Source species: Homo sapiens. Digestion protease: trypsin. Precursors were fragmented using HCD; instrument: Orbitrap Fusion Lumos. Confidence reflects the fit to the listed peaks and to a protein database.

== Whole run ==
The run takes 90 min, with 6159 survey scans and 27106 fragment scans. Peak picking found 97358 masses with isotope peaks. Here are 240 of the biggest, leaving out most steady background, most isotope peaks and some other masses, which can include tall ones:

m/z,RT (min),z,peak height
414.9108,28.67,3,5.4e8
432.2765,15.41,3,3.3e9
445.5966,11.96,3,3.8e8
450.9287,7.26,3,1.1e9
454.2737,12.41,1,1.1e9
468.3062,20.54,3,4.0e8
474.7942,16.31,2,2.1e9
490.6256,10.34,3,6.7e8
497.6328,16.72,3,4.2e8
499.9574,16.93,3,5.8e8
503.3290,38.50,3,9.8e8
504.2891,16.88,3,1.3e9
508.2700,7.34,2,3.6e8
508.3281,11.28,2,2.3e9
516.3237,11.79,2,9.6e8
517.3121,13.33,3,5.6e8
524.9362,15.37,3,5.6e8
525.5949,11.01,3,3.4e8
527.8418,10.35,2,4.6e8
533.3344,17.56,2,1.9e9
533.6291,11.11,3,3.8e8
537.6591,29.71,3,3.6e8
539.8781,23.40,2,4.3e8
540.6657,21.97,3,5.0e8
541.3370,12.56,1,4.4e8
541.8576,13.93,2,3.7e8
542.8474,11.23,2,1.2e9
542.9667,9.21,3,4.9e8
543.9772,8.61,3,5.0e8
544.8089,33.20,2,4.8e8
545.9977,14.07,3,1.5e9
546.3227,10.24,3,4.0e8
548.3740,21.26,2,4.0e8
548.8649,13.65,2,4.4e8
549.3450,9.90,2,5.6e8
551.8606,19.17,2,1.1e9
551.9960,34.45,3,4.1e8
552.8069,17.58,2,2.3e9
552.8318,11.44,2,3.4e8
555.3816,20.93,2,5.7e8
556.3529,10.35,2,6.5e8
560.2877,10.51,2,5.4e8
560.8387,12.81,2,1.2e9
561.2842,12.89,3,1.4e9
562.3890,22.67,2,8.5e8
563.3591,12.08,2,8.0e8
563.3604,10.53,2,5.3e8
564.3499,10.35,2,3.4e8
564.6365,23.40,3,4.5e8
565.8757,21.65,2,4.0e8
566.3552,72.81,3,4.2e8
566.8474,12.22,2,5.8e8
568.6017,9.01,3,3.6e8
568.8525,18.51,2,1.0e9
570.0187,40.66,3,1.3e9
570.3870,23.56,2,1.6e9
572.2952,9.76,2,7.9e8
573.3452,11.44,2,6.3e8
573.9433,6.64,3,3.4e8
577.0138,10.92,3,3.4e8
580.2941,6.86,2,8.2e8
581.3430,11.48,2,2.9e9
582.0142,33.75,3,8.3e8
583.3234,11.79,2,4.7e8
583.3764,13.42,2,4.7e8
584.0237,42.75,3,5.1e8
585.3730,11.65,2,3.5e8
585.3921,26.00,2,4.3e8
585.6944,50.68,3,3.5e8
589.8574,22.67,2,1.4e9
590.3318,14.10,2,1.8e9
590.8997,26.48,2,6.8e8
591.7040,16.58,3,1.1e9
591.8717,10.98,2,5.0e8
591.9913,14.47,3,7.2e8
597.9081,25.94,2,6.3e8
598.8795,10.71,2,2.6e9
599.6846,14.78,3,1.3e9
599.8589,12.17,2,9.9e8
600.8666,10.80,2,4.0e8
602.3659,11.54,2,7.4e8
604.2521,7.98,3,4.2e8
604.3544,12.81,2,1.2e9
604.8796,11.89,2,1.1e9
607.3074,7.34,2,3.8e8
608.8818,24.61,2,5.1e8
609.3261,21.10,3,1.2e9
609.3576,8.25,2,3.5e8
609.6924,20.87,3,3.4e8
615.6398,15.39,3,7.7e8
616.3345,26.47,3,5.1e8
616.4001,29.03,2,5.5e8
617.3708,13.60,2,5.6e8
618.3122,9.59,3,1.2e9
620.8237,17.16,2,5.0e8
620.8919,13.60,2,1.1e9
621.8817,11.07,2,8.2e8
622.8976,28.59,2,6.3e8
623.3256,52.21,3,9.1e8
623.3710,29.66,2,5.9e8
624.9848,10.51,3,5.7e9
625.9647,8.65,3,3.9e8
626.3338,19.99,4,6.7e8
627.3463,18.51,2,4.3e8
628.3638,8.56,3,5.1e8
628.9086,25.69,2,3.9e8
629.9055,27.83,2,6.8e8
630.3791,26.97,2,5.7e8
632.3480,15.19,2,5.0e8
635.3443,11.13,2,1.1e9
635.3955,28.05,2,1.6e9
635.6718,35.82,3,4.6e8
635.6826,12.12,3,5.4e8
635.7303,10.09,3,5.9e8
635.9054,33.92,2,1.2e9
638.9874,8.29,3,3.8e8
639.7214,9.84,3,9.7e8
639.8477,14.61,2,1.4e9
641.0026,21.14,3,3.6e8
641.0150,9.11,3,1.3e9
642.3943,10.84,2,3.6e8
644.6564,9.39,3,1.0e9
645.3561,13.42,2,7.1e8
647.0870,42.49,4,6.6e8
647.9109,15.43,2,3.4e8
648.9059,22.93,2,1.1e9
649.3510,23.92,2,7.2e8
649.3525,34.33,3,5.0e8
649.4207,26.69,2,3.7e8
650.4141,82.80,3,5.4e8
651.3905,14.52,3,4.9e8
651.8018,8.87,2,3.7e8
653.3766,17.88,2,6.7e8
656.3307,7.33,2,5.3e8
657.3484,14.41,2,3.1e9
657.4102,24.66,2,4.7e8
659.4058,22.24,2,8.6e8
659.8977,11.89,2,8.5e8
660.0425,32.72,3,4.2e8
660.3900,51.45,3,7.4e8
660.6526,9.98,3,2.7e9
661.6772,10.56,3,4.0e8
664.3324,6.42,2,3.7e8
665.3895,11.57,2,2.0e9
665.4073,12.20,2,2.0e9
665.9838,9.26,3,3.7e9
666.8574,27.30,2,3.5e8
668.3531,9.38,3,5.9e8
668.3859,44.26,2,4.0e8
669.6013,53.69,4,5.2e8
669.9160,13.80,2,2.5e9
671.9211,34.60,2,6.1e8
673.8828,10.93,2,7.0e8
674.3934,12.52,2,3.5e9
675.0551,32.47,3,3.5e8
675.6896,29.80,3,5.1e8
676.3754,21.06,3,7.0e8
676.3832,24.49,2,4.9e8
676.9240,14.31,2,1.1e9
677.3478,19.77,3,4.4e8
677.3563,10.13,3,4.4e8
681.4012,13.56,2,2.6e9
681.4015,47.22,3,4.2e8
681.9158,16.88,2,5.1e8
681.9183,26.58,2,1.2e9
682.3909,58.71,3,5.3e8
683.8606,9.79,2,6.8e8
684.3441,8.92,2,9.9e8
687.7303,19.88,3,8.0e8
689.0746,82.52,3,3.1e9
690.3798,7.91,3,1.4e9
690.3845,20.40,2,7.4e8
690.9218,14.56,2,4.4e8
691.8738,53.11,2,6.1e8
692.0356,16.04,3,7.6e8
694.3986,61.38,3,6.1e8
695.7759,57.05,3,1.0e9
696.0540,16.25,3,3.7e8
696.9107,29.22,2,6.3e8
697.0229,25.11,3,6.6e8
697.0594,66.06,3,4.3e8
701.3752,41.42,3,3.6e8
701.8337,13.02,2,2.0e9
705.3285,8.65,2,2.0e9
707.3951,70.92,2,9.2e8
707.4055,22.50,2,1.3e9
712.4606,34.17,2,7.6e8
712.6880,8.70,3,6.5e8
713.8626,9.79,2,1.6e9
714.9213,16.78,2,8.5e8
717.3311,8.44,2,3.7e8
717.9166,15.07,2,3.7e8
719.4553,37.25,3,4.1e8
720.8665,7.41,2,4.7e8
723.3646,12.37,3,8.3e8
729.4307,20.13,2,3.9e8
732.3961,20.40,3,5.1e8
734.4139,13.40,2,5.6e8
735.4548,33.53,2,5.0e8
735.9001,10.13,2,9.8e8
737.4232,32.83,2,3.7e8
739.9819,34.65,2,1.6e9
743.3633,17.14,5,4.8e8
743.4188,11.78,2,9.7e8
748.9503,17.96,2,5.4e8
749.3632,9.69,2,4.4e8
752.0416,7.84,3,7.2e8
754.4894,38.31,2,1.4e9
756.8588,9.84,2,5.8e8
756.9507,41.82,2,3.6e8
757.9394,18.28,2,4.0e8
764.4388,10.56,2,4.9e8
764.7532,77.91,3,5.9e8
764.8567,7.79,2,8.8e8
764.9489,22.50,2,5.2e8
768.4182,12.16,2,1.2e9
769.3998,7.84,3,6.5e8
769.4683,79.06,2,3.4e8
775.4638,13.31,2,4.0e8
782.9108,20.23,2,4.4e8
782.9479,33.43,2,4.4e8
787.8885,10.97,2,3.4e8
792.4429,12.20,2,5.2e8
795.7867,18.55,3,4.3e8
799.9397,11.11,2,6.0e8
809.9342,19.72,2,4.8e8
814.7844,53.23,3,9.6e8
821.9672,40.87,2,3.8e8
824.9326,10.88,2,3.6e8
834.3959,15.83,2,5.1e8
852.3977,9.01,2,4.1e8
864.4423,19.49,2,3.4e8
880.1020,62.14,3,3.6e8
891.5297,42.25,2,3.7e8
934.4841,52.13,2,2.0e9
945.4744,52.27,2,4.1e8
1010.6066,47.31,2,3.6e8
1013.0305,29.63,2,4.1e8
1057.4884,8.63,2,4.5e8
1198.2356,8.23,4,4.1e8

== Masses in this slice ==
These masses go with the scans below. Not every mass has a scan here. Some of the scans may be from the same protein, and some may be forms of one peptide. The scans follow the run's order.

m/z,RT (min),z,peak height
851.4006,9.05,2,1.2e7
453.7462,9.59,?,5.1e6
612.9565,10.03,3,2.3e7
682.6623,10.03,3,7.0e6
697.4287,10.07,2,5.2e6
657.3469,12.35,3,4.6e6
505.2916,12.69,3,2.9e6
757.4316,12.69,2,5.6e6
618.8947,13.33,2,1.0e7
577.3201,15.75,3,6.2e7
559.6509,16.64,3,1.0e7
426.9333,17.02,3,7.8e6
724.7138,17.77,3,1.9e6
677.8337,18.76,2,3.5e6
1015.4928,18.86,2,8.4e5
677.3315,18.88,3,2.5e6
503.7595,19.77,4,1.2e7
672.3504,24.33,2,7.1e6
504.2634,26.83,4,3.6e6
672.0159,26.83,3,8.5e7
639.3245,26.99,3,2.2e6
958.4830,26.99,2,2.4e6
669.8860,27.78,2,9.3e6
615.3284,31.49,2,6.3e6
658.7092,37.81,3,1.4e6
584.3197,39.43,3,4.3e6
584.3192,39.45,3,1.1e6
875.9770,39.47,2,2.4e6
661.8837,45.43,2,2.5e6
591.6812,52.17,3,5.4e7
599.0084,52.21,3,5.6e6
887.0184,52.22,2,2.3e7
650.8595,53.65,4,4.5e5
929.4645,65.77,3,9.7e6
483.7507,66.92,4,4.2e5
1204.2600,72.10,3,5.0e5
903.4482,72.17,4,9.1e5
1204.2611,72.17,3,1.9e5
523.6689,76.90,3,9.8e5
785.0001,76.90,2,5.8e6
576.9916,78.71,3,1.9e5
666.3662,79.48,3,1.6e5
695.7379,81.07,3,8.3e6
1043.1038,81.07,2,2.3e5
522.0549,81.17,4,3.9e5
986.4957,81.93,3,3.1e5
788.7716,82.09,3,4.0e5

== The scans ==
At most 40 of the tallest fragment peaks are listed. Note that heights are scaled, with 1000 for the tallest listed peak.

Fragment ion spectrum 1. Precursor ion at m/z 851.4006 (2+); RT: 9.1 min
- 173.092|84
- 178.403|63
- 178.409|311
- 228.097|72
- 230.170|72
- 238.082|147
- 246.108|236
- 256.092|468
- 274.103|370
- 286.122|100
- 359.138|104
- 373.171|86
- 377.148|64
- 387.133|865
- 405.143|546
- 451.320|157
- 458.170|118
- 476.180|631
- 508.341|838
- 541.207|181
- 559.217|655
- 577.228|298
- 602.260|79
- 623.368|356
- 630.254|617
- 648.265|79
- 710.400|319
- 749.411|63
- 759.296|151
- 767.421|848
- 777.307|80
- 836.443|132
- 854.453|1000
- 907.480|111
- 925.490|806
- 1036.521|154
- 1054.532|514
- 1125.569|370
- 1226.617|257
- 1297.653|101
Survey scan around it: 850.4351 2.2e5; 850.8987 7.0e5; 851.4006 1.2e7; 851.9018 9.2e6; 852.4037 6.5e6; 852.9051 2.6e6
Top candidate: (+42.01)-SGSMATAEASGSDGK(+304.21)
Match confidence: 0.99
From: Cytochrome b5 type B (CYB5B, O43169)
Assigned peaks:
mz,ion
173.092,internal AT
246.108,a3
256.092,b3-H2O
274.103,b3
373.171,internal ATAE
377.148,a4
387.133,b4-H2O
405.143,b4
451.320,y1
458.170,b5-H2O
476.180,b5
508.341,y2
559.217,b6-H2O
577.228,b6
623.368,y3
630.254,b7-H2O
648.265,b7
710.400,y4
749.411,y5-H2O
759.296,b8-H2O
767.421,y5
777.307,b8
836.443,y6-H2O
854.453,y6
907.480,y7-H2O
925.490,y7
1036.521,y8-H2O
1054.532,y8
1125.569,y9
1226.617,y10
1297.653,y11

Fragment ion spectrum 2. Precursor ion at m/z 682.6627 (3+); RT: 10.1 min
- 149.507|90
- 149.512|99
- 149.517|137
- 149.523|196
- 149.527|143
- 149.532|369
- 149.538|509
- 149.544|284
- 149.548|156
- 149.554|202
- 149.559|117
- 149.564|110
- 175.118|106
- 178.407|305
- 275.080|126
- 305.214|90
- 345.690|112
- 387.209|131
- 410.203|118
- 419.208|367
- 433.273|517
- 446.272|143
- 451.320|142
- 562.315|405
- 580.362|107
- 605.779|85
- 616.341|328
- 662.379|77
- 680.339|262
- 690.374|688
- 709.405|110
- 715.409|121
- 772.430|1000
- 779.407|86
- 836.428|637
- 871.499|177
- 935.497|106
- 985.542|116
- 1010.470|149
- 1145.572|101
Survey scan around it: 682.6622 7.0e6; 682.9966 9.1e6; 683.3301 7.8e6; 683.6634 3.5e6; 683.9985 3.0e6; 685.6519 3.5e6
Top candidate: (+304.21)-QEQM(+15.99)C(+57.02)NVGVSM(+15.99)GLTR
Match confidence: 0.99
From: Guanine nucleotide-binding protein-like 3 (GNL3, Q9BVP2)
Assigned peaks:
mz,ion
175.118,y1
305.214,intact tag
410.203,y8-NH3 2+
433.273,b1
446.272,y4
562.315,b2
616.341,y6-CH4SO
662.379,a3
680.339,y6
690.374,b3
715.409,y7-CH4SO
772.430,y8-CH4SO
779.407,y7
836.428,y8
871.499,y9-CH4SO
935.497,y9
985.542,y10-CH4SO
1145.572,y11-CH4SO

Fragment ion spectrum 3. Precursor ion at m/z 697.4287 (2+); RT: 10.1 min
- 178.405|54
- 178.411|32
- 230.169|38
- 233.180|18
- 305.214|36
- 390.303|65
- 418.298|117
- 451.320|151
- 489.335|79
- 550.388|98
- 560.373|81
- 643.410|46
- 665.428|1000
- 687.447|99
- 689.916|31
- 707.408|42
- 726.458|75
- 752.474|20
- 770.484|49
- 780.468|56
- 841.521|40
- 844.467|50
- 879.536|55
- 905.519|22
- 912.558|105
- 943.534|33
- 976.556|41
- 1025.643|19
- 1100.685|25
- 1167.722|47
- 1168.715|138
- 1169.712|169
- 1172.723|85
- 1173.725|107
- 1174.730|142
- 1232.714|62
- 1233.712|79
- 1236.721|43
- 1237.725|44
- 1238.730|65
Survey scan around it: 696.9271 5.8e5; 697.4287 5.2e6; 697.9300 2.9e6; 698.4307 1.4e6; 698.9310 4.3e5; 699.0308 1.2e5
Top candidate: (+304.21)-IAAM(+15.99)HVK(+304.21)
Match confidence: 0.99
From: Poly(A) polymerase alpha (PAPOLA, P51003)
Assigned peaks:
mz,ion
305.214,intact tag
390.303,a1
418.298,b1
451.320,y1
489.335,b2
550.388,y2
560.373,b3
643.410,b4-CH4SO
665.428,parent-CH4SO 2+
687.447,y3
707.408,b4
770.484,y4-CH4SO
780.468,b5-CH4SO
841.521,y5-CH4SO
844.467,b5
879.536,b6-CH4SO
905.519,y5
912.558,y6-CH4SO
943.534,b6
976.556,y6

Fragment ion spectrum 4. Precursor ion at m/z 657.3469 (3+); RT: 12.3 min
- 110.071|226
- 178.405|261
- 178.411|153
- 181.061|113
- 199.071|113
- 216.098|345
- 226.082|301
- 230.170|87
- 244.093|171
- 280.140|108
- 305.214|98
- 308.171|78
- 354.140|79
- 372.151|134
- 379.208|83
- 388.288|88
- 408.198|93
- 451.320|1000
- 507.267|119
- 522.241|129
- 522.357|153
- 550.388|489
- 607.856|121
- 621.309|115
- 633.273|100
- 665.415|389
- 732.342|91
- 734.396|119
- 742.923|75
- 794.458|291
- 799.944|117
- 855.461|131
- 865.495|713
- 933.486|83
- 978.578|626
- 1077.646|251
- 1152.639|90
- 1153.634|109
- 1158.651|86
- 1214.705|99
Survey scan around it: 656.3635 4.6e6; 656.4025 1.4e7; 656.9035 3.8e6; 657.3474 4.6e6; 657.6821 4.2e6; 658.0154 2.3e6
Top candidate: NEQNGAAAHVIAEDVK(+304.21)
Match confidence: 0.99
From: DNA-directed RNA polymerase II subunit RPB1 (POLR2A, P24928)
Assigned peaks:
mz,ion
110.071,imm H
216.098,a2
226.082,b2-H2O
244.093,b2
280.140,internal AAH
305.214,intact tag
308.171,internal AHV
354.140,b3-H2O
372.151,b3
379.208,internal AAHV
451.320,y1
550.388,y2
607.856,y8 2+
665.415,y3
742.923,y12 2+
794.458,y4
799.944,y13 2+
855.461,y14-NH3 2+
865.495,y5
978.578,y6
1077.646,y7
1214.705,y8

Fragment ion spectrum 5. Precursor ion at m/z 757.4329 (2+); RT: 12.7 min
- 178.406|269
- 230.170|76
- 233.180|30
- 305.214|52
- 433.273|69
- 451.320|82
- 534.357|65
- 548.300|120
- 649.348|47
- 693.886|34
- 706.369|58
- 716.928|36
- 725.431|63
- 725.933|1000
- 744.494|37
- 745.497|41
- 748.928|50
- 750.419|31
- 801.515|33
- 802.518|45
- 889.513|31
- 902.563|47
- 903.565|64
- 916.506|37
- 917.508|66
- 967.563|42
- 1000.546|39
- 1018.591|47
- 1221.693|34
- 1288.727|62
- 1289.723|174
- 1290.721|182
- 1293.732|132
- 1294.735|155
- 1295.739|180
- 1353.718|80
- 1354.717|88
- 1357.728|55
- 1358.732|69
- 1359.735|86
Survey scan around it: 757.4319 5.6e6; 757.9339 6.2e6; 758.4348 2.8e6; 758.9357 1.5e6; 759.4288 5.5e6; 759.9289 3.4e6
Top candidate: (+304.21)-QDTGPLM(+15.99)K(+304.21)
Match confidence: 0.90
From: DNA-directed RNA polymerase II subunit RPB1 (POLR2A, P24928)
Assigned peaks:
mz,ion
305.214,intact tag
433.273,b1
451.320,y1
534.357,y2-CH4SO
548.300,b2
649.348,b3
706.369,b4
725.431,parent-CH4SO 2+
744.494,y4-CH4SO
801.515,y5-CH4SO
902.563,y6-CH4SO
916.506,b6

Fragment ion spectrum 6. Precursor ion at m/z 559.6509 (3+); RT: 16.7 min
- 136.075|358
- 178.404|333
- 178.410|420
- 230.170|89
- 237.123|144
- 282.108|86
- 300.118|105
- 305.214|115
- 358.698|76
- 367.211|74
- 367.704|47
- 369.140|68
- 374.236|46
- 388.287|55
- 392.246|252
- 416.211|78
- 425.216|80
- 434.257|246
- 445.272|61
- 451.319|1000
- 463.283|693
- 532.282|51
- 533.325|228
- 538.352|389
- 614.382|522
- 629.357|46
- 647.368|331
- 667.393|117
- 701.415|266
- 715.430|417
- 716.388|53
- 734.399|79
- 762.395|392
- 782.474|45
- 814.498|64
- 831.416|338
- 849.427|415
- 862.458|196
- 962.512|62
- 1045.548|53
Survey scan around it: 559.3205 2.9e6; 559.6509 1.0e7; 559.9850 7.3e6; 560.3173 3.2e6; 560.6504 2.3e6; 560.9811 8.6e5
Top candidate: (+304.21)-SAPSDSLTYK(+304.21)
Match confidence: 0.99
From: Rab3 GTPase-activating protein catalytic subunit (RAB3GAP1, Q15042)
Assigned peaks:
mz,ion
136.075,imm Y
282.108,internal PSD-H2O
300.118,internal PSD
305.214,intact tag
392.246,b1
445.272,b2-H2O
451.319,y1
463.283,b2
614.382,y2
629.357,b4-H2O
647.368,b4
715.430,y3
734.399,a5
762.395,b5
831.416,b6-H2O
849.427,b6
962.512,b7
1045.548,b8-H2O

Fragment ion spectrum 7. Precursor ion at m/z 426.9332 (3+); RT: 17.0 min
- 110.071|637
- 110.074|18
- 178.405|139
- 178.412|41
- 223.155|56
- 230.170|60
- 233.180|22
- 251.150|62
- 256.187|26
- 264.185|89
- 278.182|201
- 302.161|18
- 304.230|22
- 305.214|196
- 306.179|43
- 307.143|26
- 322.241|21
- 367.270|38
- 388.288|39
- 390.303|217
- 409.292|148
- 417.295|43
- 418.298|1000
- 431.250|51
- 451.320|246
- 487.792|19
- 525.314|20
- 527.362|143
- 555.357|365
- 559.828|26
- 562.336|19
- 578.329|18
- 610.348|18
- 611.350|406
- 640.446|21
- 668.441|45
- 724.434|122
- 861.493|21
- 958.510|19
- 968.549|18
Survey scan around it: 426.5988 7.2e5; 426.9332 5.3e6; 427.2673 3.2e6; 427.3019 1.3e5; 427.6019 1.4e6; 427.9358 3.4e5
Top candidate: (+304.21)-IHLLEPPR
Match confidence: 0.75
From: Zinc finger and SCAN domain-containing protein 1 (ZSCAN1, Q8NBB4), if the peptide is right
Assigned peaks:
mz,ion
110.071,imm H
223.155,internal HL-CO
251.150,internal HL
278.182,b2 2+
305.214,intact tag
306.179,y5 2+
390.303,a1
418.298,b1
431.250,y7 2+
527.362,a2
555.357,b2
611.350,y5
640.446,a3
668.441,b3
724.434,y6
861.493,y7

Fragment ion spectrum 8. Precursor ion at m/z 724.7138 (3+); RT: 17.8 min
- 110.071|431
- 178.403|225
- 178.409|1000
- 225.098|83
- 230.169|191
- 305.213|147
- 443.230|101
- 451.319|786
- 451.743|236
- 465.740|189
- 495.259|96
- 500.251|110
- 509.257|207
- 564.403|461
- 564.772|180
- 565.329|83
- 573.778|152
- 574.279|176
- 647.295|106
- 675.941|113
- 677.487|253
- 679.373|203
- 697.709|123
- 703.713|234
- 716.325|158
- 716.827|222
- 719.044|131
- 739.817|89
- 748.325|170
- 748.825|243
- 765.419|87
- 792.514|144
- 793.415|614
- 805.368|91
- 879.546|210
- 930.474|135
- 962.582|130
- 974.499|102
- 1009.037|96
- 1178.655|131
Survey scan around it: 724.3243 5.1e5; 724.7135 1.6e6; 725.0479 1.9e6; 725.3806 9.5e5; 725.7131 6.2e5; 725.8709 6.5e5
Top candidate: (+304.21)-PYNNHSEM(+15.99)SDLLK(+304.21)
Match confidence: 0.99
From: m7GpppN-mRNA hydrolase (DCP2, Q8IU60)
Assigned peaks:
mz,ion
110.071,imm H
225.098,internal HS
305.213,intact tag
451.319,y1
465.740,b5 2+
500.251,b6-H2O 2+
509.257,b6 2+
564.403,y2
564.772,b7-H2O 2+
565.329,b2
573.778,b7 2+
574.279,b7 2+ M+1
647.295,b8 2+
677.487,y3
679.373,b3
719.044,parent-NH3 3+
739.817,b10-NH3 2+
748.325,b10 2+
748.825,b10 2+ M+1
765.419,a4
792.514,y4
793.415,b4
879.546,y5
930.474,b5
962.582,y6-CH4SO
1178.655,y8-CH4SO

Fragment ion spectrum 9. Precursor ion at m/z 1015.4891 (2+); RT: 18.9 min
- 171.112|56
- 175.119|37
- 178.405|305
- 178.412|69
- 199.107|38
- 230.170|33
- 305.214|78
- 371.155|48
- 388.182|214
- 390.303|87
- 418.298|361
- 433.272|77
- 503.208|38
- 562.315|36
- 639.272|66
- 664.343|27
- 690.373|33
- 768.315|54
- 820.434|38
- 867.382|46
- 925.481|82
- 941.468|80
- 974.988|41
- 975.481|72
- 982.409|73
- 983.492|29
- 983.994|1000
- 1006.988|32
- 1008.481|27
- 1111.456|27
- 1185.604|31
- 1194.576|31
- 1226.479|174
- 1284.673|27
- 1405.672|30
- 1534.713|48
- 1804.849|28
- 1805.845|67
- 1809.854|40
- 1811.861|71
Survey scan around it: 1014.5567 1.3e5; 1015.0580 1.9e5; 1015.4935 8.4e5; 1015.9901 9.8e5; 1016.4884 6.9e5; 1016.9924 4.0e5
Compared with scan 2, this peptide measures about 16.00 Da lighter. Recurring here: that scan's b1, b2, b3 and y1. Shifted by that mass: that scan's y6 to 664.343, y8 to 820.434.
Top candidate: (+304.21)-QEQM(+15.99)C(+57.02)NVGVSMGLTR
Match confidence: 0.90
From: Guanine nucleotide-binding protein-like 3 (GNL3, Q9BVP2)
Assigned peaks:
mz,ion
175.119,y1
305.214,intact tag
433.272,b1
562.315,b2
664.343,y6
690.373,b3
820.434,y8
983.492,parent-CH4SO 2+
1006.988,parent-NH3 2+

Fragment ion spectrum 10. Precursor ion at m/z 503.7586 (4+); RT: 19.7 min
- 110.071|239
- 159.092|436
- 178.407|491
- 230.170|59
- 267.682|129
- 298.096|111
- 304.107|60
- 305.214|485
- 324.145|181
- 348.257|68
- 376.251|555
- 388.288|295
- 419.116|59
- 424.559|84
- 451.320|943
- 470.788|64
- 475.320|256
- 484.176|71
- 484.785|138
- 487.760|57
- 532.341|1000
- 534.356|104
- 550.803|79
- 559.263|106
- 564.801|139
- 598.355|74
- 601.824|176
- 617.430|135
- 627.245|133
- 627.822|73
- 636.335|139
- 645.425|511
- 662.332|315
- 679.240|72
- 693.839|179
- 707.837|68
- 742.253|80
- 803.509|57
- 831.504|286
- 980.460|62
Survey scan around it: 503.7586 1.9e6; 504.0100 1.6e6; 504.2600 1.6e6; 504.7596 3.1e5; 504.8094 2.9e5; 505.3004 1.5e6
Top candidate: (+304.21)-AVGIWHC(+57.02)GS(-18.01)C(+57.02)M(+15.99)K(+304.21)
Match confidence: 0.90
From: Large ribosomal subunit protein eL43 (RPL37A, P61513)
Assigned peaks:
mz,ion
110.071,imm H
159.092,imm W
298.096,internal HC(+57.02)
305.214,intact tag
324.145,internal WH
348.257,a1
376.251,b1
451.320,y1
475.320,b2
484.176,internal WHC(+57.02)
484.785,b6 2+
487.760,parent-CH4SO 4+
532.341,b3
534.356,y2-CH4SO
564.801,b7 2+
598.355,y2
617.430,a4
627.822,b9 2+
645.425,b4
707.837,b10 2+
803.509,a5
831.504,b5
980.460,y6-CH4SO

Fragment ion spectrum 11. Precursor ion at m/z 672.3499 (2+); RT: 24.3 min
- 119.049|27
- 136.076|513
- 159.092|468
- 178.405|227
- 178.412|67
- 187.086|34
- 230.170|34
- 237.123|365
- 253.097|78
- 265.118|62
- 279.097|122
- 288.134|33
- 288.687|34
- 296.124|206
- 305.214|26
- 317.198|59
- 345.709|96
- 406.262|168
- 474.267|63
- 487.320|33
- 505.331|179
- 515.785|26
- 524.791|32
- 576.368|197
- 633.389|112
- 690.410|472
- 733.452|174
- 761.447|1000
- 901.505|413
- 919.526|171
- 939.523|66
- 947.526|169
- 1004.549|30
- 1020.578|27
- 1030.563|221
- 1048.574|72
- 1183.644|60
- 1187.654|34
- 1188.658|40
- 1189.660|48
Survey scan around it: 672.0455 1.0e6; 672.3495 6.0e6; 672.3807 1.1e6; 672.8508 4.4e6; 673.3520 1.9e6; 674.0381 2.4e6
Top candidate: (+304.21)-TVAGGAWTYN
Match confidence: 0.99
From: Large ribosomal subunit protein eL43 (RPL37A, P61513)
Assigned peaks:
mz,ion
136.076,imm Y
159.092,imm W
237.123,internal TY-CO
265.118,internal TY
279.097,y2-NH3
288.134,internal WT
296.124,y2
305.214,intact tag
406.262,b1
487.320,b2-H2O
505.331,b2
576.368,b3
633.389,b4
690.410,b5
733.452,a6
761.447,b6
919.526,a7
947.526,b7
1020.578,a8
1030.563,b8-H2O
1048.574,b8

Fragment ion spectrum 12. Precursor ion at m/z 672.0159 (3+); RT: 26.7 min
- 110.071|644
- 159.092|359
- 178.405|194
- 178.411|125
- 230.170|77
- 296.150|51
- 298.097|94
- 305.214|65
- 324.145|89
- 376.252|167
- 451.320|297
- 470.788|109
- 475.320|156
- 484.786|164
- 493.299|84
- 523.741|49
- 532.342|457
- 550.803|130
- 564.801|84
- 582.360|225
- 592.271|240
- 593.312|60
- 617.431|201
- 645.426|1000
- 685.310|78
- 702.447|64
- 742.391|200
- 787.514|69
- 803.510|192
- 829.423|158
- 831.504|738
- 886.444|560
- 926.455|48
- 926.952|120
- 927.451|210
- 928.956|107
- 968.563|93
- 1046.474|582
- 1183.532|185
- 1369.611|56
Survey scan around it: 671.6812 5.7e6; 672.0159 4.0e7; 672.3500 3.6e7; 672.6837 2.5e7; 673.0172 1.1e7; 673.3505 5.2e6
Compared with scan 10, this peptide measures about 2.02 Da heavier. Recurring here: scan 10's b1, b2, b3, b4, b5, b6 2+, b7 2+ and y1.
Top candidate: (+304.21)-AVGIWHC(+57.02)GSC(+57.02)MK(+304.21)
Match confidence: 0.99
From: Large ribosomal subunit protein eL43 (RPL37A, P61513)
Assigned peaks:
mz,ion
110.071,imm H
159.092,imm W
296.150,internal WH-CO
298.097,internal HC(+57.02)
305.214,intact tag
324.145,internal WH
376.252,b1
451.320,y1
475.320,b2
484.786,b6 2+
523.741,y6 2+
532.342,b3
564.801,b7 2+
582.360,y2
592.271,y7 2+
593.312,b8 2+
617.431,a4
645.426,b4
685.310,y8 2+
742.391,y3
803.510,a5
829.423,y4
831.504,b5
886.444,y5
968.563,b6
1046.474,y6
1183.532,y7
1369.611,y8

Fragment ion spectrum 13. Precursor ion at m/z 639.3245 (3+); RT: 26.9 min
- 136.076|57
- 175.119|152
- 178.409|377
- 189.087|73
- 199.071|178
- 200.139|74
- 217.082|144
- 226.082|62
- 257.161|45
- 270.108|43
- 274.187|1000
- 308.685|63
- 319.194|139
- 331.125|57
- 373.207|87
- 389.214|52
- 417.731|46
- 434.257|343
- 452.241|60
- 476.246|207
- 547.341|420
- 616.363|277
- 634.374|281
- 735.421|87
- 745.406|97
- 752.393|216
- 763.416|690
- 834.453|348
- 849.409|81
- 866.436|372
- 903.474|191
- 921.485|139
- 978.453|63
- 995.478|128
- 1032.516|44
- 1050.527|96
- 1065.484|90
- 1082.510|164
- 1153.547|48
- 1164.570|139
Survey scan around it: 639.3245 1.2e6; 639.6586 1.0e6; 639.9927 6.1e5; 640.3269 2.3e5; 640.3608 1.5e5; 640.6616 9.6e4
Top candidate: (+304.21)-EISEASENIYSDVR
Match confidence: 0.99
From: Protein ELYS (AHCTF1, Q8WYP5)
Assigned peaks:
mz,ion
136.076,imm Y
175.119,y1
189.087,internal SE-CO
199.071,internal SE-H2O
217.082,internal SE
257.161,y2-NH3
274.187,y2
331.125,internal SEN
389.214,y3
434.257,b1
476.246,y4
547.341,b2
616.363,b3-H2O
634.374,b3
735.421,a4
745.406,b4-H2O
752.393,y6
763.416,b4
834.453,b5
849.409,y7-NH3
866.436,y7
903.474,b6-H2O
921.485,b6
978.453,y8-NH3
995.478,y8
1032.516,b7-H2O
1050.527,b7
1065.484,y9-NH3
1082.510,y9
1153.547,y10
1164.570,b8

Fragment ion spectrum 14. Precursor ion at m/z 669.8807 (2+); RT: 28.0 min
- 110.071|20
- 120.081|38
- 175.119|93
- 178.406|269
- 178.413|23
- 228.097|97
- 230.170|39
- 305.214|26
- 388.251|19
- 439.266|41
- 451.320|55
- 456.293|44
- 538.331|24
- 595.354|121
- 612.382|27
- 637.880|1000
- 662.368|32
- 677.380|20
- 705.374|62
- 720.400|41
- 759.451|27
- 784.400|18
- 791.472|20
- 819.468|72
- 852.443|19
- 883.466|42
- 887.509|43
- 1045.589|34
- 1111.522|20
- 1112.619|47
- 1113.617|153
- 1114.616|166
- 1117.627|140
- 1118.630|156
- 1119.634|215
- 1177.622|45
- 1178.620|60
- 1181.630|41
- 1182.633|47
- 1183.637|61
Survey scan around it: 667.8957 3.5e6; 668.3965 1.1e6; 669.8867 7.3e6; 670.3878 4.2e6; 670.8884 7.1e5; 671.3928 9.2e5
Top candidate: (+304.21)-M(+15.99)QFGVPLAR
Match confidence: 0.90
From: Glutaryl-CoA dehydrogenase, mitochondrial (GCDH, Q92947)
Assigned peaks:
mz,ion
120.081,imm F
175.119,y1
305.214,intact tag
439.266,y4-NH3
456.293,y4
538.331,y5-NH3
595.354,y6-NH3
612.382,y6
637.880,parent-CH4SO 2+
720.400,b4-CH4SO
759.451,y7
784.400,b4
819.468,b5-CH4SO
883.466,b5
887.509,y8

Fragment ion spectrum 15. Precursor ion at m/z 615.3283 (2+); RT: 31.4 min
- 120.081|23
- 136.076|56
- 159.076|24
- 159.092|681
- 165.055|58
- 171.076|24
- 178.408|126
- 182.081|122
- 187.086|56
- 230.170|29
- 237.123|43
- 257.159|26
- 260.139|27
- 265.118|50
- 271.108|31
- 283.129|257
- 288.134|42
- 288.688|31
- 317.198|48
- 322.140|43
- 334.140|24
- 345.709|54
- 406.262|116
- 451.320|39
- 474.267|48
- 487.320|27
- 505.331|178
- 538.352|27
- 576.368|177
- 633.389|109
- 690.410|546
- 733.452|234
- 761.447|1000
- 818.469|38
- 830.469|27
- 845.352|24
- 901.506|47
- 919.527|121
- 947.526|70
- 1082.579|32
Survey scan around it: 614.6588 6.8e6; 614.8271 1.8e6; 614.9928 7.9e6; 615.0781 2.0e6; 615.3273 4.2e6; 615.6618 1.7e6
Relative to scan 11, this peptide measures about 114.04 Da lighter. Shared peaks include that scan's b1, b2, b3, b4, b5, b6 and b7. Moved by the same mass: scan 11's y2 to 182.081 (y1 here).
Top candidate: (+304.21)-TVAGGAWTY
Match confidence: 0.99
From: Large ribosomal subunit protein eL43 (RPL37A, P61513)
Assigned peaks:
mz,ion
136.076,imm Y
159.092,imm W
182.081,y1
260.139,internal WT-CO
265.118,y2-H2O
283.129,y2
288.134,internal WT
406.262,b1
487.320,b2-H2O
505.331,b2
576.368,b3
633.389,b4
690.410,b5
733.452,a6
761.447,b6
919.527,a7
947.526,b7

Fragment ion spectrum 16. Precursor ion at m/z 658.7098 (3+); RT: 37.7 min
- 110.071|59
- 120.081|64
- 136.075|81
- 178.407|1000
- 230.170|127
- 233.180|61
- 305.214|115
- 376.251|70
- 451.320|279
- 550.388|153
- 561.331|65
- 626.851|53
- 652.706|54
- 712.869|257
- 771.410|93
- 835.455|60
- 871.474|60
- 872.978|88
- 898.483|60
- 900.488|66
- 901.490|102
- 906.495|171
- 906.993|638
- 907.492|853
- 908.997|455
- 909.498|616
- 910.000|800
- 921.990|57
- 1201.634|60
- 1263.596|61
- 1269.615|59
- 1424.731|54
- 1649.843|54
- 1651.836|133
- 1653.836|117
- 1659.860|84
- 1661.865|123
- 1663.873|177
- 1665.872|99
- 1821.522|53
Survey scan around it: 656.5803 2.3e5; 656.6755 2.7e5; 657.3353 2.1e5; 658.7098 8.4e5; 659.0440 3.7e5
Top candidate: (+304.21)-AANVLLSEQGDVK(+304.21) and a sodium ion in place of a proton (+21.982 Da), position not fixed by the fragments
Match confidence: 0.40
From: Serine/threonine-protein kinase 26 (STK26, Q9P289) (or a close relative), if the peptide is right
Assigned peaks:
mz,ion
305.214,intact tag
376.251,b1
451.320,y1
550.388,y2
561.331,b3
652.706,parent-H2O 3+
1201.634,y8
1424.731,b11

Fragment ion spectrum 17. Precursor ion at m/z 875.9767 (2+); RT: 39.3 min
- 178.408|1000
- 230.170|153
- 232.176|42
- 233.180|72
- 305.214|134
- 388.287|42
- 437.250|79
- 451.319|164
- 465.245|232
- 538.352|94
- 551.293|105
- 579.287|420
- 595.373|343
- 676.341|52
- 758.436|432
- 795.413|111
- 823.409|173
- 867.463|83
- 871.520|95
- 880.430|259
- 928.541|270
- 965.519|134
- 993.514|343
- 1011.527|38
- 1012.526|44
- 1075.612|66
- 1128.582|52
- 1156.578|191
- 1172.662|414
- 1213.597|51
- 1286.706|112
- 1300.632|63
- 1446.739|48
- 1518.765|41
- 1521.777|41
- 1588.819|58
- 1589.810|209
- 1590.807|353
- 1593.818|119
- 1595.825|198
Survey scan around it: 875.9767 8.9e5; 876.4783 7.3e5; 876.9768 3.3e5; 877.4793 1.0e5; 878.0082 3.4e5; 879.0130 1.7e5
Top candidate: (+304.21)-C(+57.02)NPFGIYGSK(+304.21)
Match confidence: 0.99
From: Cytokine receptor-like factor 1 (CRLF1, O75462)
Assigned peaks:
mz,ion
305.214,intact tag
437.250,a1
451.319,y1
465.245,b1
538.352,y2
551.293,a2
579.287,b2
595.373,y3
676.341,b3
758.436,y4
795.413,a4
823.409,b4
867.463,parent-NH3 2+
871.520,y5
880.430,b5
928.541,y6
965.519,a6
993.514,b6
1075.612,y7
1128.582,a7
1156.578,b7
1172.662,y8
1213.597,b8
1286.706,y9
1300.632,b9

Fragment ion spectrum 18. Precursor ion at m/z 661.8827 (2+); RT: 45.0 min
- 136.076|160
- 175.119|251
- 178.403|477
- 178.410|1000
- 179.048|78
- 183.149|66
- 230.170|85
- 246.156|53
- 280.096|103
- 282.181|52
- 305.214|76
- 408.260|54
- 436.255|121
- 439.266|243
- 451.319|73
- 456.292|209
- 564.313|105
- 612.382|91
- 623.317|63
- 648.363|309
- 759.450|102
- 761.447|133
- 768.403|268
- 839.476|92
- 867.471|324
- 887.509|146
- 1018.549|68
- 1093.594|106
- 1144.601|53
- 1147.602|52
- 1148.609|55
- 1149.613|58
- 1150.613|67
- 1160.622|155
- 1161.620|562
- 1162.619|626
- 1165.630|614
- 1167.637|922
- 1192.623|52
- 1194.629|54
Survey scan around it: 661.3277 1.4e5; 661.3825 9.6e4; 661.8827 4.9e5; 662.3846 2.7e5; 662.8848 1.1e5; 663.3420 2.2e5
Compared with scan 14, the neutral mass is about 16.00 Da lighter. Shared peaks include scan 14's y1, y4, y6, y7 and y8. Shifted by that mass: scan 14's b4 to 768.403, b5 to 867.471.
Top candidate: (+304.21)-MQFGVPLAR
Match confidence: 0.99
From: Glutaryl-CoA dehydrogenase, mitochondrial (GCDH, Q92947)
Assigned peaks:
mz,ion
175.119,y1
246.156,y2
282.181,internal PLA
305.214,intact tag
408.260,a1
436.255,b1
439.266,y4-NH3
456.292,y4
564.313,b2
612.382,y6
759.450,y7
768.403,b4
839.476,a5
867.471,b5
887.509,y8

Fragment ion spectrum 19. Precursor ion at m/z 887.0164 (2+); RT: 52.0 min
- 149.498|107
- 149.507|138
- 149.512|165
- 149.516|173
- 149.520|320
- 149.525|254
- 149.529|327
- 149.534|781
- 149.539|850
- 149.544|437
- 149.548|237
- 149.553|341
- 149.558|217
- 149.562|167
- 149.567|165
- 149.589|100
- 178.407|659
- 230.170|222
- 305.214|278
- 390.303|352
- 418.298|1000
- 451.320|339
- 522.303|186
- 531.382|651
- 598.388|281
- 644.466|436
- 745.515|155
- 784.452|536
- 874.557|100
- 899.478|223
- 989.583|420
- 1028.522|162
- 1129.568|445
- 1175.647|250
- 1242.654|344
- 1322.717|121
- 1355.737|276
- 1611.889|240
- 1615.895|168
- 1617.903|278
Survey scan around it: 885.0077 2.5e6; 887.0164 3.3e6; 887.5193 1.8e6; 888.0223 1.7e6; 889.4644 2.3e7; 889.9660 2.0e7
Top candidate: (+304.21)-IIITEDGEFK(+304.21)
Match confidence: 0.99
From: DNA-directed RNA polymerase II subunit RPB1 (POLR2A, P24928)
Assigned peaks:
mz,ion
305.214,intact tag
390.303,a1
418.298,b1
451.320,y1
531.382,b2
598.388,y2
644.466,b3
745.515,b4
784.452,y4
874.557,b5
899.478,y5
989.583,b6
1028.522,y6
1129.568,y7
1175.647,b8
1242.654,y8
1322.717,b9
1355.737,y9

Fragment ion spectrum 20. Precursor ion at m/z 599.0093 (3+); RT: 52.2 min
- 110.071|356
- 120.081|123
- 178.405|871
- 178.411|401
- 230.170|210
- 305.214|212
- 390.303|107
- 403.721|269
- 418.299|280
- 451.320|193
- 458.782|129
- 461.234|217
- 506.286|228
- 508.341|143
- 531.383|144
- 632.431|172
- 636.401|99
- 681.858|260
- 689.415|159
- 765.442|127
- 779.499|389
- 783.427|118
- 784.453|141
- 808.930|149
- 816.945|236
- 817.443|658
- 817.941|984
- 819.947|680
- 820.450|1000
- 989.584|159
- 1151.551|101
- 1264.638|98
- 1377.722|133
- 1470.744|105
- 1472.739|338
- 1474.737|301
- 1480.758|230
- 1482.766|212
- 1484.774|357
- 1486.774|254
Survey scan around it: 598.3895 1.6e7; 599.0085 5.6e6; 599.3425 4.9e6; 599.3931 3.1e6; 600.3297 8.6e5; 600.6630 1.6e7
Against scan 19, this peptide measures about 21.99 Da heavier. Shared peaks include that scan's b1, b2, b6 and y1. Moved by the same mass: scan 19's y7 to 1151.551, y8 to 1264.638, y9 to 1377.722.
Top candidate: (+304.21)-IIITEDGEFK(+304.21) plus a sodium ion in place of a proton (+21.982 Da), site not determined
Match confidence: 0.90
From: DNA-directed RNA polymerase II subunit RPB1 (POLR2A, P24928)
Assigned peaks:
mz,ion
120.081,imm F
305.214,intact tag
390.303,a1
403.721,y4 2+
418.299,b1
451.320,y1
461.234,y5 2+
531.383,b2
989.584,b6
1151.551,y7
1264.638,y8
1377.722,y9

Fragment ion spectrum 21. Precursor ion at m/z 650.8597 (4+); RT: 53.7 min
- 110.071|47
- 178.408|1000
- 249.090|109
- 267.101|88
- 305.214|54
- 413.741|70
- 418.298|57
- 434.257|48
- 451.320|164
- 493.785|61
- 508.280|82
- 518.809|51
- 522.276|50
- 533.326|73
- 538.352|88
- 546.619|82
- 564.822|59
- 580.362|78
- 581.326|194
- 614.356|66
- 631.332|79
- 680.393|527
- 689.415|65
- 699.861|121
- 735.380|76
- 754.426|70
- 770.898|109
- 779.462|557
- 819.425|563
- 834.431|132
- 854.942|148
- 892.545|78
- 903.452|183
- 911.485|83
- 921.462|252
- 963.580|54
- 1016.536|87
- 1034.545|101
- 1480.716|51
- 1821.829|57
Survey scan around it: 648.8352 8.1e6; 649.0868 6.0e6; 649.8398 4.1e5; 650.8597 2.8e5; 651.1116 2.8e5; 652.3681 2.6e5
Top candidate: (+304.21)-EFVVIAPAAHSDAVLSESK(+304.21) with a sodium ion in place of a proton (+21.982 Da) (unlocalised)
Match confidence: 0.90
From: Rab3 GTPase-activating protein catalytic subunit (RAB3GAP1, Q15042)
Assigned peaks:
mz,ion
110.071,imm H
305.214,intact tag
434.257,b1
451.320,y1
538.352,y2
546.619,y13 3+
581.326,b2
631.332,y9 2+
680.393,b3
699.861,y10 2+
735.380,y11 2+
754.426,y4
770.898,y12 2+
779.462,b4
819.425,y13 2+
854.942,y14 2+
892.545,b5
911.485,y15 2+
963.580,b6

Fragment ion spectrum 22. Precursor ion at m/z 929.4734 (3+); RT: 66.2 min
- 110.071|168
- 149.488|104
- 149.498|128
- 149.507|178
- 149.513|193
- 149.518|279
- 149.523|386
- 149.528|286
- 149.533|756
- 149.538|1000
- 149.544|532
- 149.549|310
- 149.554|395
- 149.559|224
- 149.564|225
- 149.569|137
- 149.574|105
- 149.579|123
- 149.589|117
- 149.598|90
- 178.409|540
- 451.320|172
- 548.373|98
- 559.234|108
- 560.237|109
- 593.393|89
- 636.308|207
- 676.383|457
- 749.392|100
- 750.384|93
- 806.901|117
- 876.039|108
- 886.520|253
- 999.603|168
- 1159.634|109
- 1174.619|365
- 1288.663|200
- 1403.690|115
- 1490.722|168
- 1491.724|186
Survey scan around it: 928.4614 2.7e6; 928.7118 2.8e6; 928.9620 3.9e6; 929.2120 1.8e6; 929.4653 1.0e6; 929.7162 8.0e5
Top candidate: (+304.21)-ELEPLLC(+57.02)HSDNPSQLIWTSSR
Match confidence: 0.99
From: 3-keto-steroid reductase/17-beta-hydroxysteroid dehydrogenase 7 (HSD17B7, P56937)
Assigned peaks:
mz,ion
110.071,imm H
636.308,y5
676.383,b3
749.392,y6
806.901,b11 2+
886.520,b5
999.603,b6
1159.634,b7
1174.619,y10
1288.663,y11
1403.690,y12
1490.722,y13
1491.724,y13 M+1

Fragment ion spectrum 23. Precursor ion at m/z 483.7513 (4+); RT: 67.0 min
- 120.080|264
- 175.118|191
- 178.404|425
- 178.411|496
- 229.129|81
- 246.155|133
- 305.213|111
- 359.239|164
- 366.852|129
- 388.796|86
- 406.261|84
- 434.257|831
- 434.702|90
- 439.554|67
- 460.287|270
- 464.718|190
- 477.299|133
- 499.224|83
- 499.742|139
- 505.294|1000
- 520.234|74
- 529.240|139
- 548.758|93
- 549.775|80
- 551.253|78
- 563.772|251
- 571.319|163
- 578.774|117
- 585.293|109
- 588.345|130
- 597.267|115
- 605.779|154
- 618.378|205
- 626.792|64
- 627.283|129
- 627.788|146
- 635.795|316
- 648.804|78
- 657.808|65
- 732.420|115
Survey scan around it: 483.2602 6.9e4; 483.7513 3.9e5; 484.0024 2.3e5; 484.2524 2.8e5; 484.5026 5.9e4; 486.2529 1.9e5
Top candidate: (+304.21)-EAINVEQAFQTIAR + a calcium ion in place of two protons (+37.947 Da) (site open)
Match confidence: 0.90
From: Ras-related protein Rab-7a (RAB7A, P51149)
Assigned peaks:
mz,ion
120.080,imm F
175.118,y1
229.129,y2-NH3
246.155,y2
305.213,intact tag
359.239,y3
406.261,a1
434.257,b1
460.287,y4
477.299,a2
505.294,b2
551.253,y9 2+
571.319,y5-NH3
588.345,y5
618.378,b3
648.804,y11-H2O 2+
657.808,y11 2+
732.420,b4

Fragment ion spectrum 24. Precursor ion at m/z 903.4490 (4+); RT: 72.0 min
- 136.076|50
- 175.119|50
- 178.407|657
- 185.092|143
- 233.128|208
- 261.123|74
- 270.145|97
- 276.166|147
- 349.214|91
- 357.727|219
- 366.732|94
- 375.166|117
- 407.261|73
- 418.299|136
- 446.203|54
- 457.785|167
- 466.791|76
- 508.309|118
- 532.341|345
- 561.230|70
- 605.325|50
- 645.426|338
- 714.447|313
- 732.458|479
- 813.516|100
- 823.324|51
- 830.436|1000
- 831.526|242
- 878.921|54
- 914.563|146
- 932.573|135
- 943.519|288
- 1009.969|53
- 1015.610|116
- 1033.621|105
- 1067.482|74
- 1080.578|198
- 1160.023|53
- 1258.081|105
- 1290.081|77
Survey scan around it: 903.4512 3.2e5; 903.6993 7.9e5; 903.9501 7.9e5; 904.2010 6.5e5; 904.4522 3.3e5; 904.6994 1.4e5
Top candidate: (+304.21)-LNLSVTTPYNADFDGDEM(+15.99)NLHLPQSLETR
Match confidence: 0.90
From: DNA-directed RNA polymerase II subunit RPB1 (POLR2A, P24928)
Assigned peaks:
mz,ion
136.076,imm Y
175.119,y1
233.128,internal PY-CO
261.123,internal PY
276.166,y2
375.166,internal PYN
418.299,b1
446.203,internal PYNA
532.341,b2
561.230,internal PYNAD
605.325,y5
645.426,b3
714.447,b4-H2O
732.458,b4
813.516,b5-H2O
830.436,y7
831.526,b5
914.563,b6-H2O
932.573,b6
943.519,y8
1015.610,b7-H2O
1033.621,b7
1080.578,y9

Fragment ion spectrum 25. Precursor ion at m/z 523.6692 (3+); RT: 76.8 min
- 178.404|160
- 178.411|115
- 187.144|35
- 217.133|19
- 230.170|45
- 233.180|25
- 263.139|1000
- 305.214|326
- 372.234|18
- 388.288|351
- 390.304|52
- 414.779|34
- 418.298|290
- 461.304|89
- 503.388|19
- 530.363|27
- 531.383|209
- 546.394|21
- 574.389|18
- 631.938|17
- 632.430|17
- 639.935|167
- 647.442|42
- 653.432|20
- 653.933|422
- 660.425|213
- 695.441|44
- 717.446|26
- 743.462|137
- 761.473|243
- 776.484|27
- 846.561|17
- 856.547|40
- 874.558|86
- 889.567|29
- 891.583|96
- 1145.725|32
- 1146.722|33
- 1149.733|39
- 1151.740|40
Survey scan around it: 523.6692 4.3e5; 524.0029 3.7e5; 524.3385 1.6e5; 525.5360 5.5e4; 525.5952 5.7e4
Top candidate: (+304.21)-LIETLK(+304.21)PF
Match confidence: 0.99
From: Poly(A) polymerase alpha (PAPOLA, P51003)
Assigned peaks:
mz,ion
263.139,y2
305.214,intact tag
390.304,a1
418.298,b1
503.388,a2
530.363,internal K(+304.21)P
531.383,b2
546.394,internal LK(+304.21)
632.430,a3
647.442,internal TLK(+304.21)
653.933,b6 2+
660.425,b3
695.441,y3
743.462,b4-H2O
761.473,b4
776.484,internal ETLK(+304.21)
846.561,a5
856.547,b5-H2O
874.558,b5

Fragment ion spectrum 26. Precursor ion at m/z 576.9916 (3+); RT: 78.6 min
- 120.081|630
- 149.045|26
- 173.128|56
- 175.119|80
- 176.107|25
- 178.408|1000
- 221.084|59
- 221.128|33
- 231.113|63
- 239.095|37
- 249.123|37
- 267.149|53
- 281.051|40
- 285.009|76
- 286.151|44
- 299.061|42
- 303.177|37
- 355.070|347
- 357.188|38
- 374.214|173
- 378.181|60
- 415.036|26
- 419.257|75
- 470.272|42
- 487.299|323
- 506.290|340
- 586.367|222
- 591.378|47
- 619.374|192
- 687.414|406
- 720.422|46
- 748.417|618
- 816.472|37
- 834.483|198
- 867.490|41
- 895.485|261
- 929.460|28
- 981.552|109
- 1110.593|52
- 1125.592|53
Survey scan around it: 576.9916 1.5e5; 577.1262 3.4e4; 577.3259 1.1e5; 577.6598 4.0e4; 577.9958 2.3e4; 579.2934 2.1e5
Top candidate: (+304.21)-NSLEFFTVLAQR
Match confidence: 0.99
From: Guanine nucleotide-binding protein-like 3 (GNL3, Q9BVP2)
Assigned peaks:
mz,ion
120.081,imm F
175.119,y1
221.128,internal FT-CO
231.113,internal FT-H2O
249.123,internal FT
286.151,y2-NH3
303.177,y2
357.188,y3-NH3
374.214,y3
419.257,b1
470.272,y4-NH3
487.299,y4
506.290,b2
586.367,y5
591.378,a3
619.374,b3
687.414,y6
720.422,a4
748.417,b4
816.472,y7-H2O
834.483,y7
867.490,a5
895.485,b5
981.552,y8
1110.593,y9
1125.592,b7-H2O

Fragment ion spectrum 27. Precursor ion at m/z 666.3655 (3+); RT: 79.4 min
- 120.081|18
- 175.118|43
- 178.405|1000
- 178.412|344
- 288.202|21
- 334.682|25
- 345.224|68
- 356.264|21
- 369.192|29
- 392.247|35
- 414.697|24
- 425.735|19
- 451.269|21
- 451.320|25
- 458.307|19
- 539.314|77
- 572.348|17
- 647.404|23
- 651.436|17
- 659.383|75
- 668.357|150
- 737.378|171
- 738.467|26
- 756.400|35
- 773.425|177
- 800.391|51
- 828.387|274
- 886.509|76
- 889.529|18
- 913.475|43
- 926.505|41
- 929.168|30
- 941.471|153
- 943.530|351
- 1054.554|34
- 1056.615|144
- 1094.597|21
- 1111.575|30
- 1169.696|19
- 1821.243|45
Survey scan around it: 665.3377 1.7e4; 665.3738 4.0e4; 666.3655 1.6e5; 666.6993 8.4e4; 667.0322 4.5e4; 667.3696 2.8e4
Top candidate: (+304.21)-SFEC(+57.02)LLGLNSNIGIR
Match confidence: 0.99
From: Origin recognition complex subunit 6 (ORC6, Q9Y5N6)
Assigned peaks:
mz,ion
120.081,imm F
175.118,y1
288.202,y2
345.224,y3
392.247,b1
458.307,y4
539.314,b2
572.348,y5
659.383,y6
668.357,b3
756.400,y7-NH3
773.425,y7
800.391,a4
828.387,b4
886.509,y8
913.475,a5
926.505,y9-NH3
941.471,b5
943.530,y9
1054.554,b6
1056.615,y10
1111.575,b7
1169.696,y11

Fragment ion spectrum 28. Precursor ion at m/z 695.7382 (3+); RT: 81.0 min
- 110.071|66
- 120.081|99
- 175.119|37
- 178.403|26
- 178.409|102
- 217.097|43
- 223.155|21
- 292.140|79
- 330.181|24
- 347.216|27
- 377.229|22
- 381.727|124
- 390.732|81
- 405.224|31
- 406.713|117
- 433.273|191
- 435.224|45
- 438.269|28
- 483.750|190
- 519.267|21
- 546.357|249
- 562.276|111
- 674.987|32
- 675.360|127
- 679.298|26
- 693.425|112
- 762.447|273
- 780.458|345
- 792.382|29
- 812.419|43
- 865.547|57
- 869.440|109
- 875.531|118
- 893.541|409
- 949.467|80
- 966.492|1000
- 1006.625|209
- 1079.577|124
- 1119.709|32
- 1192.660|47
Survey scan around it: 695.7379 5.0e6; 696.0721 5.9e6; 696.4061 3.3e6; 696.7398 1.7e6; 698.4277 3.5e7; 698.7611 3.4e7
Top candidate: (+304.21)-QIFSLIIPGHINC(+57.02)IR
Match confidence: 0.99
From: DNA-directed RNA polymerase II subunit RPB1 (POLR2A, P24928)
Assigned peaks:
mz,ion
110.071,imm H
120.081,imm F
175.119,y1
292.140,internal PGH
405.224,internal IPGH
406.713,y6 2+
433.273,b1
435.224,y7 2+
483.750,y8 2+
519.267,internal PGHIN
546.357,b2
562.276,y4
675.360,y5
679.298,internal PGHINC(+57.02)
693.425,b3
762.447,b4-H2O
780.458,b4
812.419,y6
865.547,a5
869.440,y7
875.531,b5-H2O
893.541,b5
949.467,y8-NH3
966.492,y8
1006.625,b6
1079.577,y9
1119.709,b7
1192.660,y10

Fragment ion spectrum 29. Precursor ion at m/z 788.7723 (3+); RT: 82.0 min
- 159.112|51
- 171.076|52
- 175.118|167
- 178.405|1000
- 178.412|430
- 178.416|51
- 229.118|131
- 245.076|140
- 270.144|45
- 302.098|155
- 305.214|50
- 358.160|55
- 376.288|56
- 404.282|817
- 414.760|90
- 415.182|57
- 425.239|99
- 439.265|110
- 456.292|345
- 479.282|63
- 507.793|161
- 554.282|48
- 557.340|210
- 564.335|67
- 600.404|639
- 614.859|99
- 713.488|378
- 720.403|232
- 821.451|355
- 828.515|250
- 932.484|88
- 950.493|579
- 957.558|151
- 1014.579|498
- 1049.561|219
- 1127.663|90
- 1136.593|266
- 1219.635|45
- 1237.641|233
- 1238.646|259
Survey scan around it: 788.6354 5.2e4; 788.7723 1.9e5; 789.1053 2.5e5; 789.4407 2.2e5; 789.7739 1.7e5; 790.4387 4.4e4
Top candidate: (+304.21)-VPVLDEGLTSVETYTPAIR
Match confidence: 0.99
From: Protein ELYS (AHCTF1, Q8WYP5)
Assigned peaks:
mz,ion
175.118,y1
229.118,internal LD
245.076,internal DE
270.144,internal TPA
302.098,internal DEG
305.214,intact tag
358.160,internal LDE
376.288,a1
404.282,b1
415.182,internal LDEG
425.239,internal PVLD
439.265,y4-NH3
456.292,y4
554.282,internal PVLDE
557.340,y5
600.404,b3
713.488,b4
720.403,y6
821.451,y7
828.515,b5
932.484,y17 2+
950.493,y8
957.558,b6
1014.579,b7
1049.561,y9
1127.663,b8
1136.593,y10
1219.635,y11-H2O
1237.641,y11
1238.646,y11 M+1

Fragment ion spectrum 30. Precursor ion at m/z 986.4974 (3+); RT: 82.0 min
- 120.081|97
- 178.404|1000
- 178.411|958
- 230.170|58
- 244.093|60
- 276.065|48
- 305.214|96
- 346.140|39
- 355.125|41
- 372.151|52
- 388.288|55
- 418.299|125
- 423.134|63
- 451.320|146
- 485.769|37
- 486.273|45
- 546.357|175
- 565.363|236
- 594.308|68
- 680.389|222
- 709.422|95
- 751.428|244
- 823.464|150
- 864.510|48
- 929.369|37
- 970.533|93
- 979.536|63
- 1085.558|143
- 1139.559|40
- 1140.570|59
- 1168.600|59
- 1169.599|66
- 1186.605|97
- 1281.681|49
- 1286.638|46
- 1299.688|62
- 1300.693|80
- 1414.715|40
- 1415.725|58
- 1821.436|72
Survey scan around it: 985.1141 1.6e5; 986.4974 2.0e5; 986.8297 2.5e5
Top candidate: (+304.21)-LQYNFDTIDQQFC(+57.02)DLADNK(+304.21) picked at isotope +1
Match confidence: 0.98
From: Protein ELYS (AHCTF1, Q8WYP5)
Assigned peaks:
mz,ion
120.081,imm F
244.093,internal DQ
276.065,internal C(+57.02)D
305.214,intact tag
372.151,internal DQQ
418.299,b1
423.134,internal FC(+57.02)D
451.320,y1
546.357,b2
565.363,y2
680.389,y3
709.422,b3
751.428,y4
823.464,b4
864.510,y5
970.533,b5
979.536,y6
1085.558,b6
1139.559,y7
1140.570,y7 M+1
1168.600,b7-H2O
1169.599,b7-H2O M+1
1186.605,b7
1281.681,b8-H2O
1286.638,y8
1299.688,b8
1300.693,b8 M+1
1414.715,b9
1415.725,b9 M+1

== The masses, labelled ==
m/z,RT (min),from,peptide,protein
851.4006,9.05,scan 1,(+42.01)-SGSMATAEASGSDGK(+304.21),CYB5B
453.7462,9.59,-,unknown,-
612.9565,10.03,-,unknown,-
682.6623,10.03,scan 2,(+304.21)-QEQM(+15.99)C(+57.02)NVGVSM(+15.99)GLTR,GNL3
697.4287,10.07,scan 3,(+304.21)-IAAM(+15.99)HVK(+304.21),PAPOLA
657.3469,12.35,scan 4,NEQNGAAAHVIAEDVK(+304.21),POLR2A
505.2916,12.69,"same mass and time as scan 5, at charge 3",(+304.21)-QDTGPLM(+15.99)K(+304.21),POLR2A
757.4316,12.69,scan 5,(+304.21)-QDTGPLM(+15.99)K(+304.21),POLR2A
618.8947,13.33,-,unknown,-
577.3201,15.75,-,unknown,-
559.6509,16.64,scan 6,(+304.21)-SAPSDSLTYK(+304.21),RAB3GAP1
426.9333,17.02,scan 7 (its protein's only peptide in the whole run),(+304.21)-IHLLEPPR (uncertain),"ZSCAN1, if the peptide is right (rests on one peptide)"
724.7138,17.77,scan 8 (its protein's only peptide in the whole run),(+304.21)-PYNNHSEM(+15.99)SDLLK(+304.21),DCP2 (rests on one peptide)
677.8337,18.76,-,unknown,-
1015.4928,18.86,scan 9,(+304.21)-QEQM(+15.99)C(+57.02)NVGVSMGLTR,GNL3
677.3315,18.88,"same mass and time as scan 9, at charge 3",(+304.21)-QEQM(+15.99)C(+57.02)NVGVSMGLTR,GNL3
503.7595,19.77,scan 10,(+304.21)-AVGIWHC(+57.02)GS(-18.01)C(+57.02)M(+15.99)K(+304.21),RPL37A
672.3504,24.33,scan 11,(+304.21)-TVAGGAWTYN,RPL37A
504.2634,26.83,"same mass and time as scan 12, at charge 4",(+304.21)-AVGIWHC(+57.02)GSC(+57.02)MK(+304.21),RPL37A
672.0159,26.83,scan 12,(+304.21)-AVGIWHC(+57.02)GSC(+57.02)MK(+304.21),RPL37A
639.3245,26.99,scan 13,(+304.21)-EISEASENIYSDVR,AHCTF1
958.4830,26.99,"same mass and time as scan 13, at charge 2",(+304.21)-EISEASENIYSDVR,AHCTF1
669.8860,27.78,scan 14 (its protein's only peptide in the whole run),(+304.21)-M(+15.99)QFGVPLAR,GCDH (rests on one peptide)
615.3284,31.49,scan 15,(+304.21)-TVAGGAWTY,RPL37A
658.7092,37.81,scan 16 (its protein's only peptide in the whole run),"(+304.21)-AANVLLSEQGDVK(+304.21) and a sodium ion in place of a proton (+21.982 Da), position not fixed by the fragments (only a guess)","STK26 (or a close relative), if the peptide is right (rests on one peptide)"
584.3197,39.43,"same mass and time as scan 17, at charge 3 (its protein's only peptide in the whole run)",(+304.21)-C(+57.02)NPFGIYGSK(+304.21),CRLF1 (rests on one peptide)
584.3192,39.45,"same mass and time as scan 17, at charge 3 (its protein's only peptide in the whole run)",(+304.21)-C(+57.02)NPFGIYGSK(+304.21),CRLF1 (rests on one peptide)
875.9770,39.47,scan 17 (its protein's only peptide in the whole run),(+304.21)-C(+57.02)NPFGIYGSK(+304.21),CRLF1 (rests on one peptide)
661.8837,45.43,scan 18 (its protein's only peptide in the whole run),(+304.21)-MQFGVPLAR,GCDH (rests on one peptide)
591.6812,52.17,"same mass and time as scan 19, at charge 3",(+304.21)-IIITEDGEFK(+304.21),POLR2A
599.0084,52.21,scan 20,(+304.21)-IIITEDGEFK(+304.21) with a sodium ion in place of a proton (+21.982 Da); the site is not settled,POLR2A
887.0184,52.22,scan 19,(+304.21)-IIITEDGEFK(+304.21),POLR2A
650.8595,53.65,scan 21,"(+304.21)-EFVVIAPAAHSDAVLSESK(+304.21), carrying a sodium ion in place of a proton (+21.982 Da) at an undetermined site",RAB3GAP1
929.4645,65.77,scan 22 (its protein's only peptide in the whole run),(+304.21)-ELEPLLC(+57.02)HSDNPSQLIWTSSR,HSD17B7 (rests on one peptide)
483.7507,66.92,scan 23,"(+304.21)-EAINVEQAFQTIAR and a calcium ion in place of two protons (+37.947 Da), position not fixed by the fragments",RAB7A
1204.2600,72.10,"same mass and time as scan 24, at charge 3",(+304.21)-LNLSVTTPYNADFDGDEM(+15.99)NLHLPQSLETR,POLR2A
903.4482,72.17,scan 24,(+304.21)-LNLSVTTPYNADFDGDEM(+15.99)NLHLPQSLETR,POLR2A
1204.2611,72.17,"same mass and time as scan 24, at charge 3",(+304.21)-LNLSVTTPYNADFDGDEM(+15.99)NLHLPQSLETR,POLR2A
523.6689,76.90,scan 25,(+304.21)-LIETLK(+304.21)PF,PAPOLA
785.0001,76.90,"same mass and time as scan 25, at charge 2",(+304.21)-LIETLK(+304.21)PF,PAPOLA
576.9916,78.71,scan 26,(+304.21)-NSLEFFTVLAQR,GNL3
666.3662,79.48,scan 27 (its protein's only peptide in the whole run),(+304.21)-SFEC(+57.02)LLGLNSNIGIR,ORC6 (rests on one peptide)
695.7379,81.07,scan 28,(+304.21)-QIFSLIIPGHINC(+57.02)IR,POLR2A
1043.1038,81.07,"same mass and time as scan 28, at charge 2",(+304.21)-QIFSLIIPGHINC(+57.02)IR,POLR2A
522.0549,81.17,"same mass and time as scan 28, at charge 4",(+304.21)-QIFSLIIPGHINC(+57.02)IR,POLR2A
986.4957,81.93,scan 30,(+304.21)-LQYNFDTIDQQFC(+57.02)DLADNK(+304.21) picked at isotope +1,AHCTF1
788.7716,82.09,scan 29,(+304.21)-VPVLDEGLTSVETYTPAIR,AHCTF1

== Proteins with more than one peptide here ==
- Scans 2, 9 and 26: 2 peptides of Guanine nucleotide-binding protein-like 3 (GNL3, Q9BVP2). These scans cover residues 276-290 and 360-371 of its 549 residues.
- Scans 3 and 25: 2 peptides of Poly(A) polymerase alpha (PAPOLA, P51003). These scans cover residues 42-49 and 483-489 of its 745 residues.
- Scans 4, 5, 19, 20, 24 and 28: 5 peptides of DNA-directed RNA polymerase II subunit RPB1 (POLR2A, P24928). These scans cover residues 293-308, 484-512, 590-604, 1320-1329 and 1422-1429 of its 1970 residues.
- Scans 6 and 21: 2 peptides of Rab3 GTPase-activating protein catalytic subunit (RAB3GAP1, Q15042). These scans cover residues 126-144 and 450-459 of its 981 residues.
- Scans 10, 11, 12 and 15: 3 peptides of Large ribosomal subunit protein eL43 (RPL37A, P61513). These scans cover residues 51-72 of its 92 residues.
- Scans 13, 29 and 30: 3 peptides of Protein ELYS (AHCTF1, Q8WYP5). These scans cover residues 1428-1446, 1553-1571 and 1781-1794 of its 2266 residues.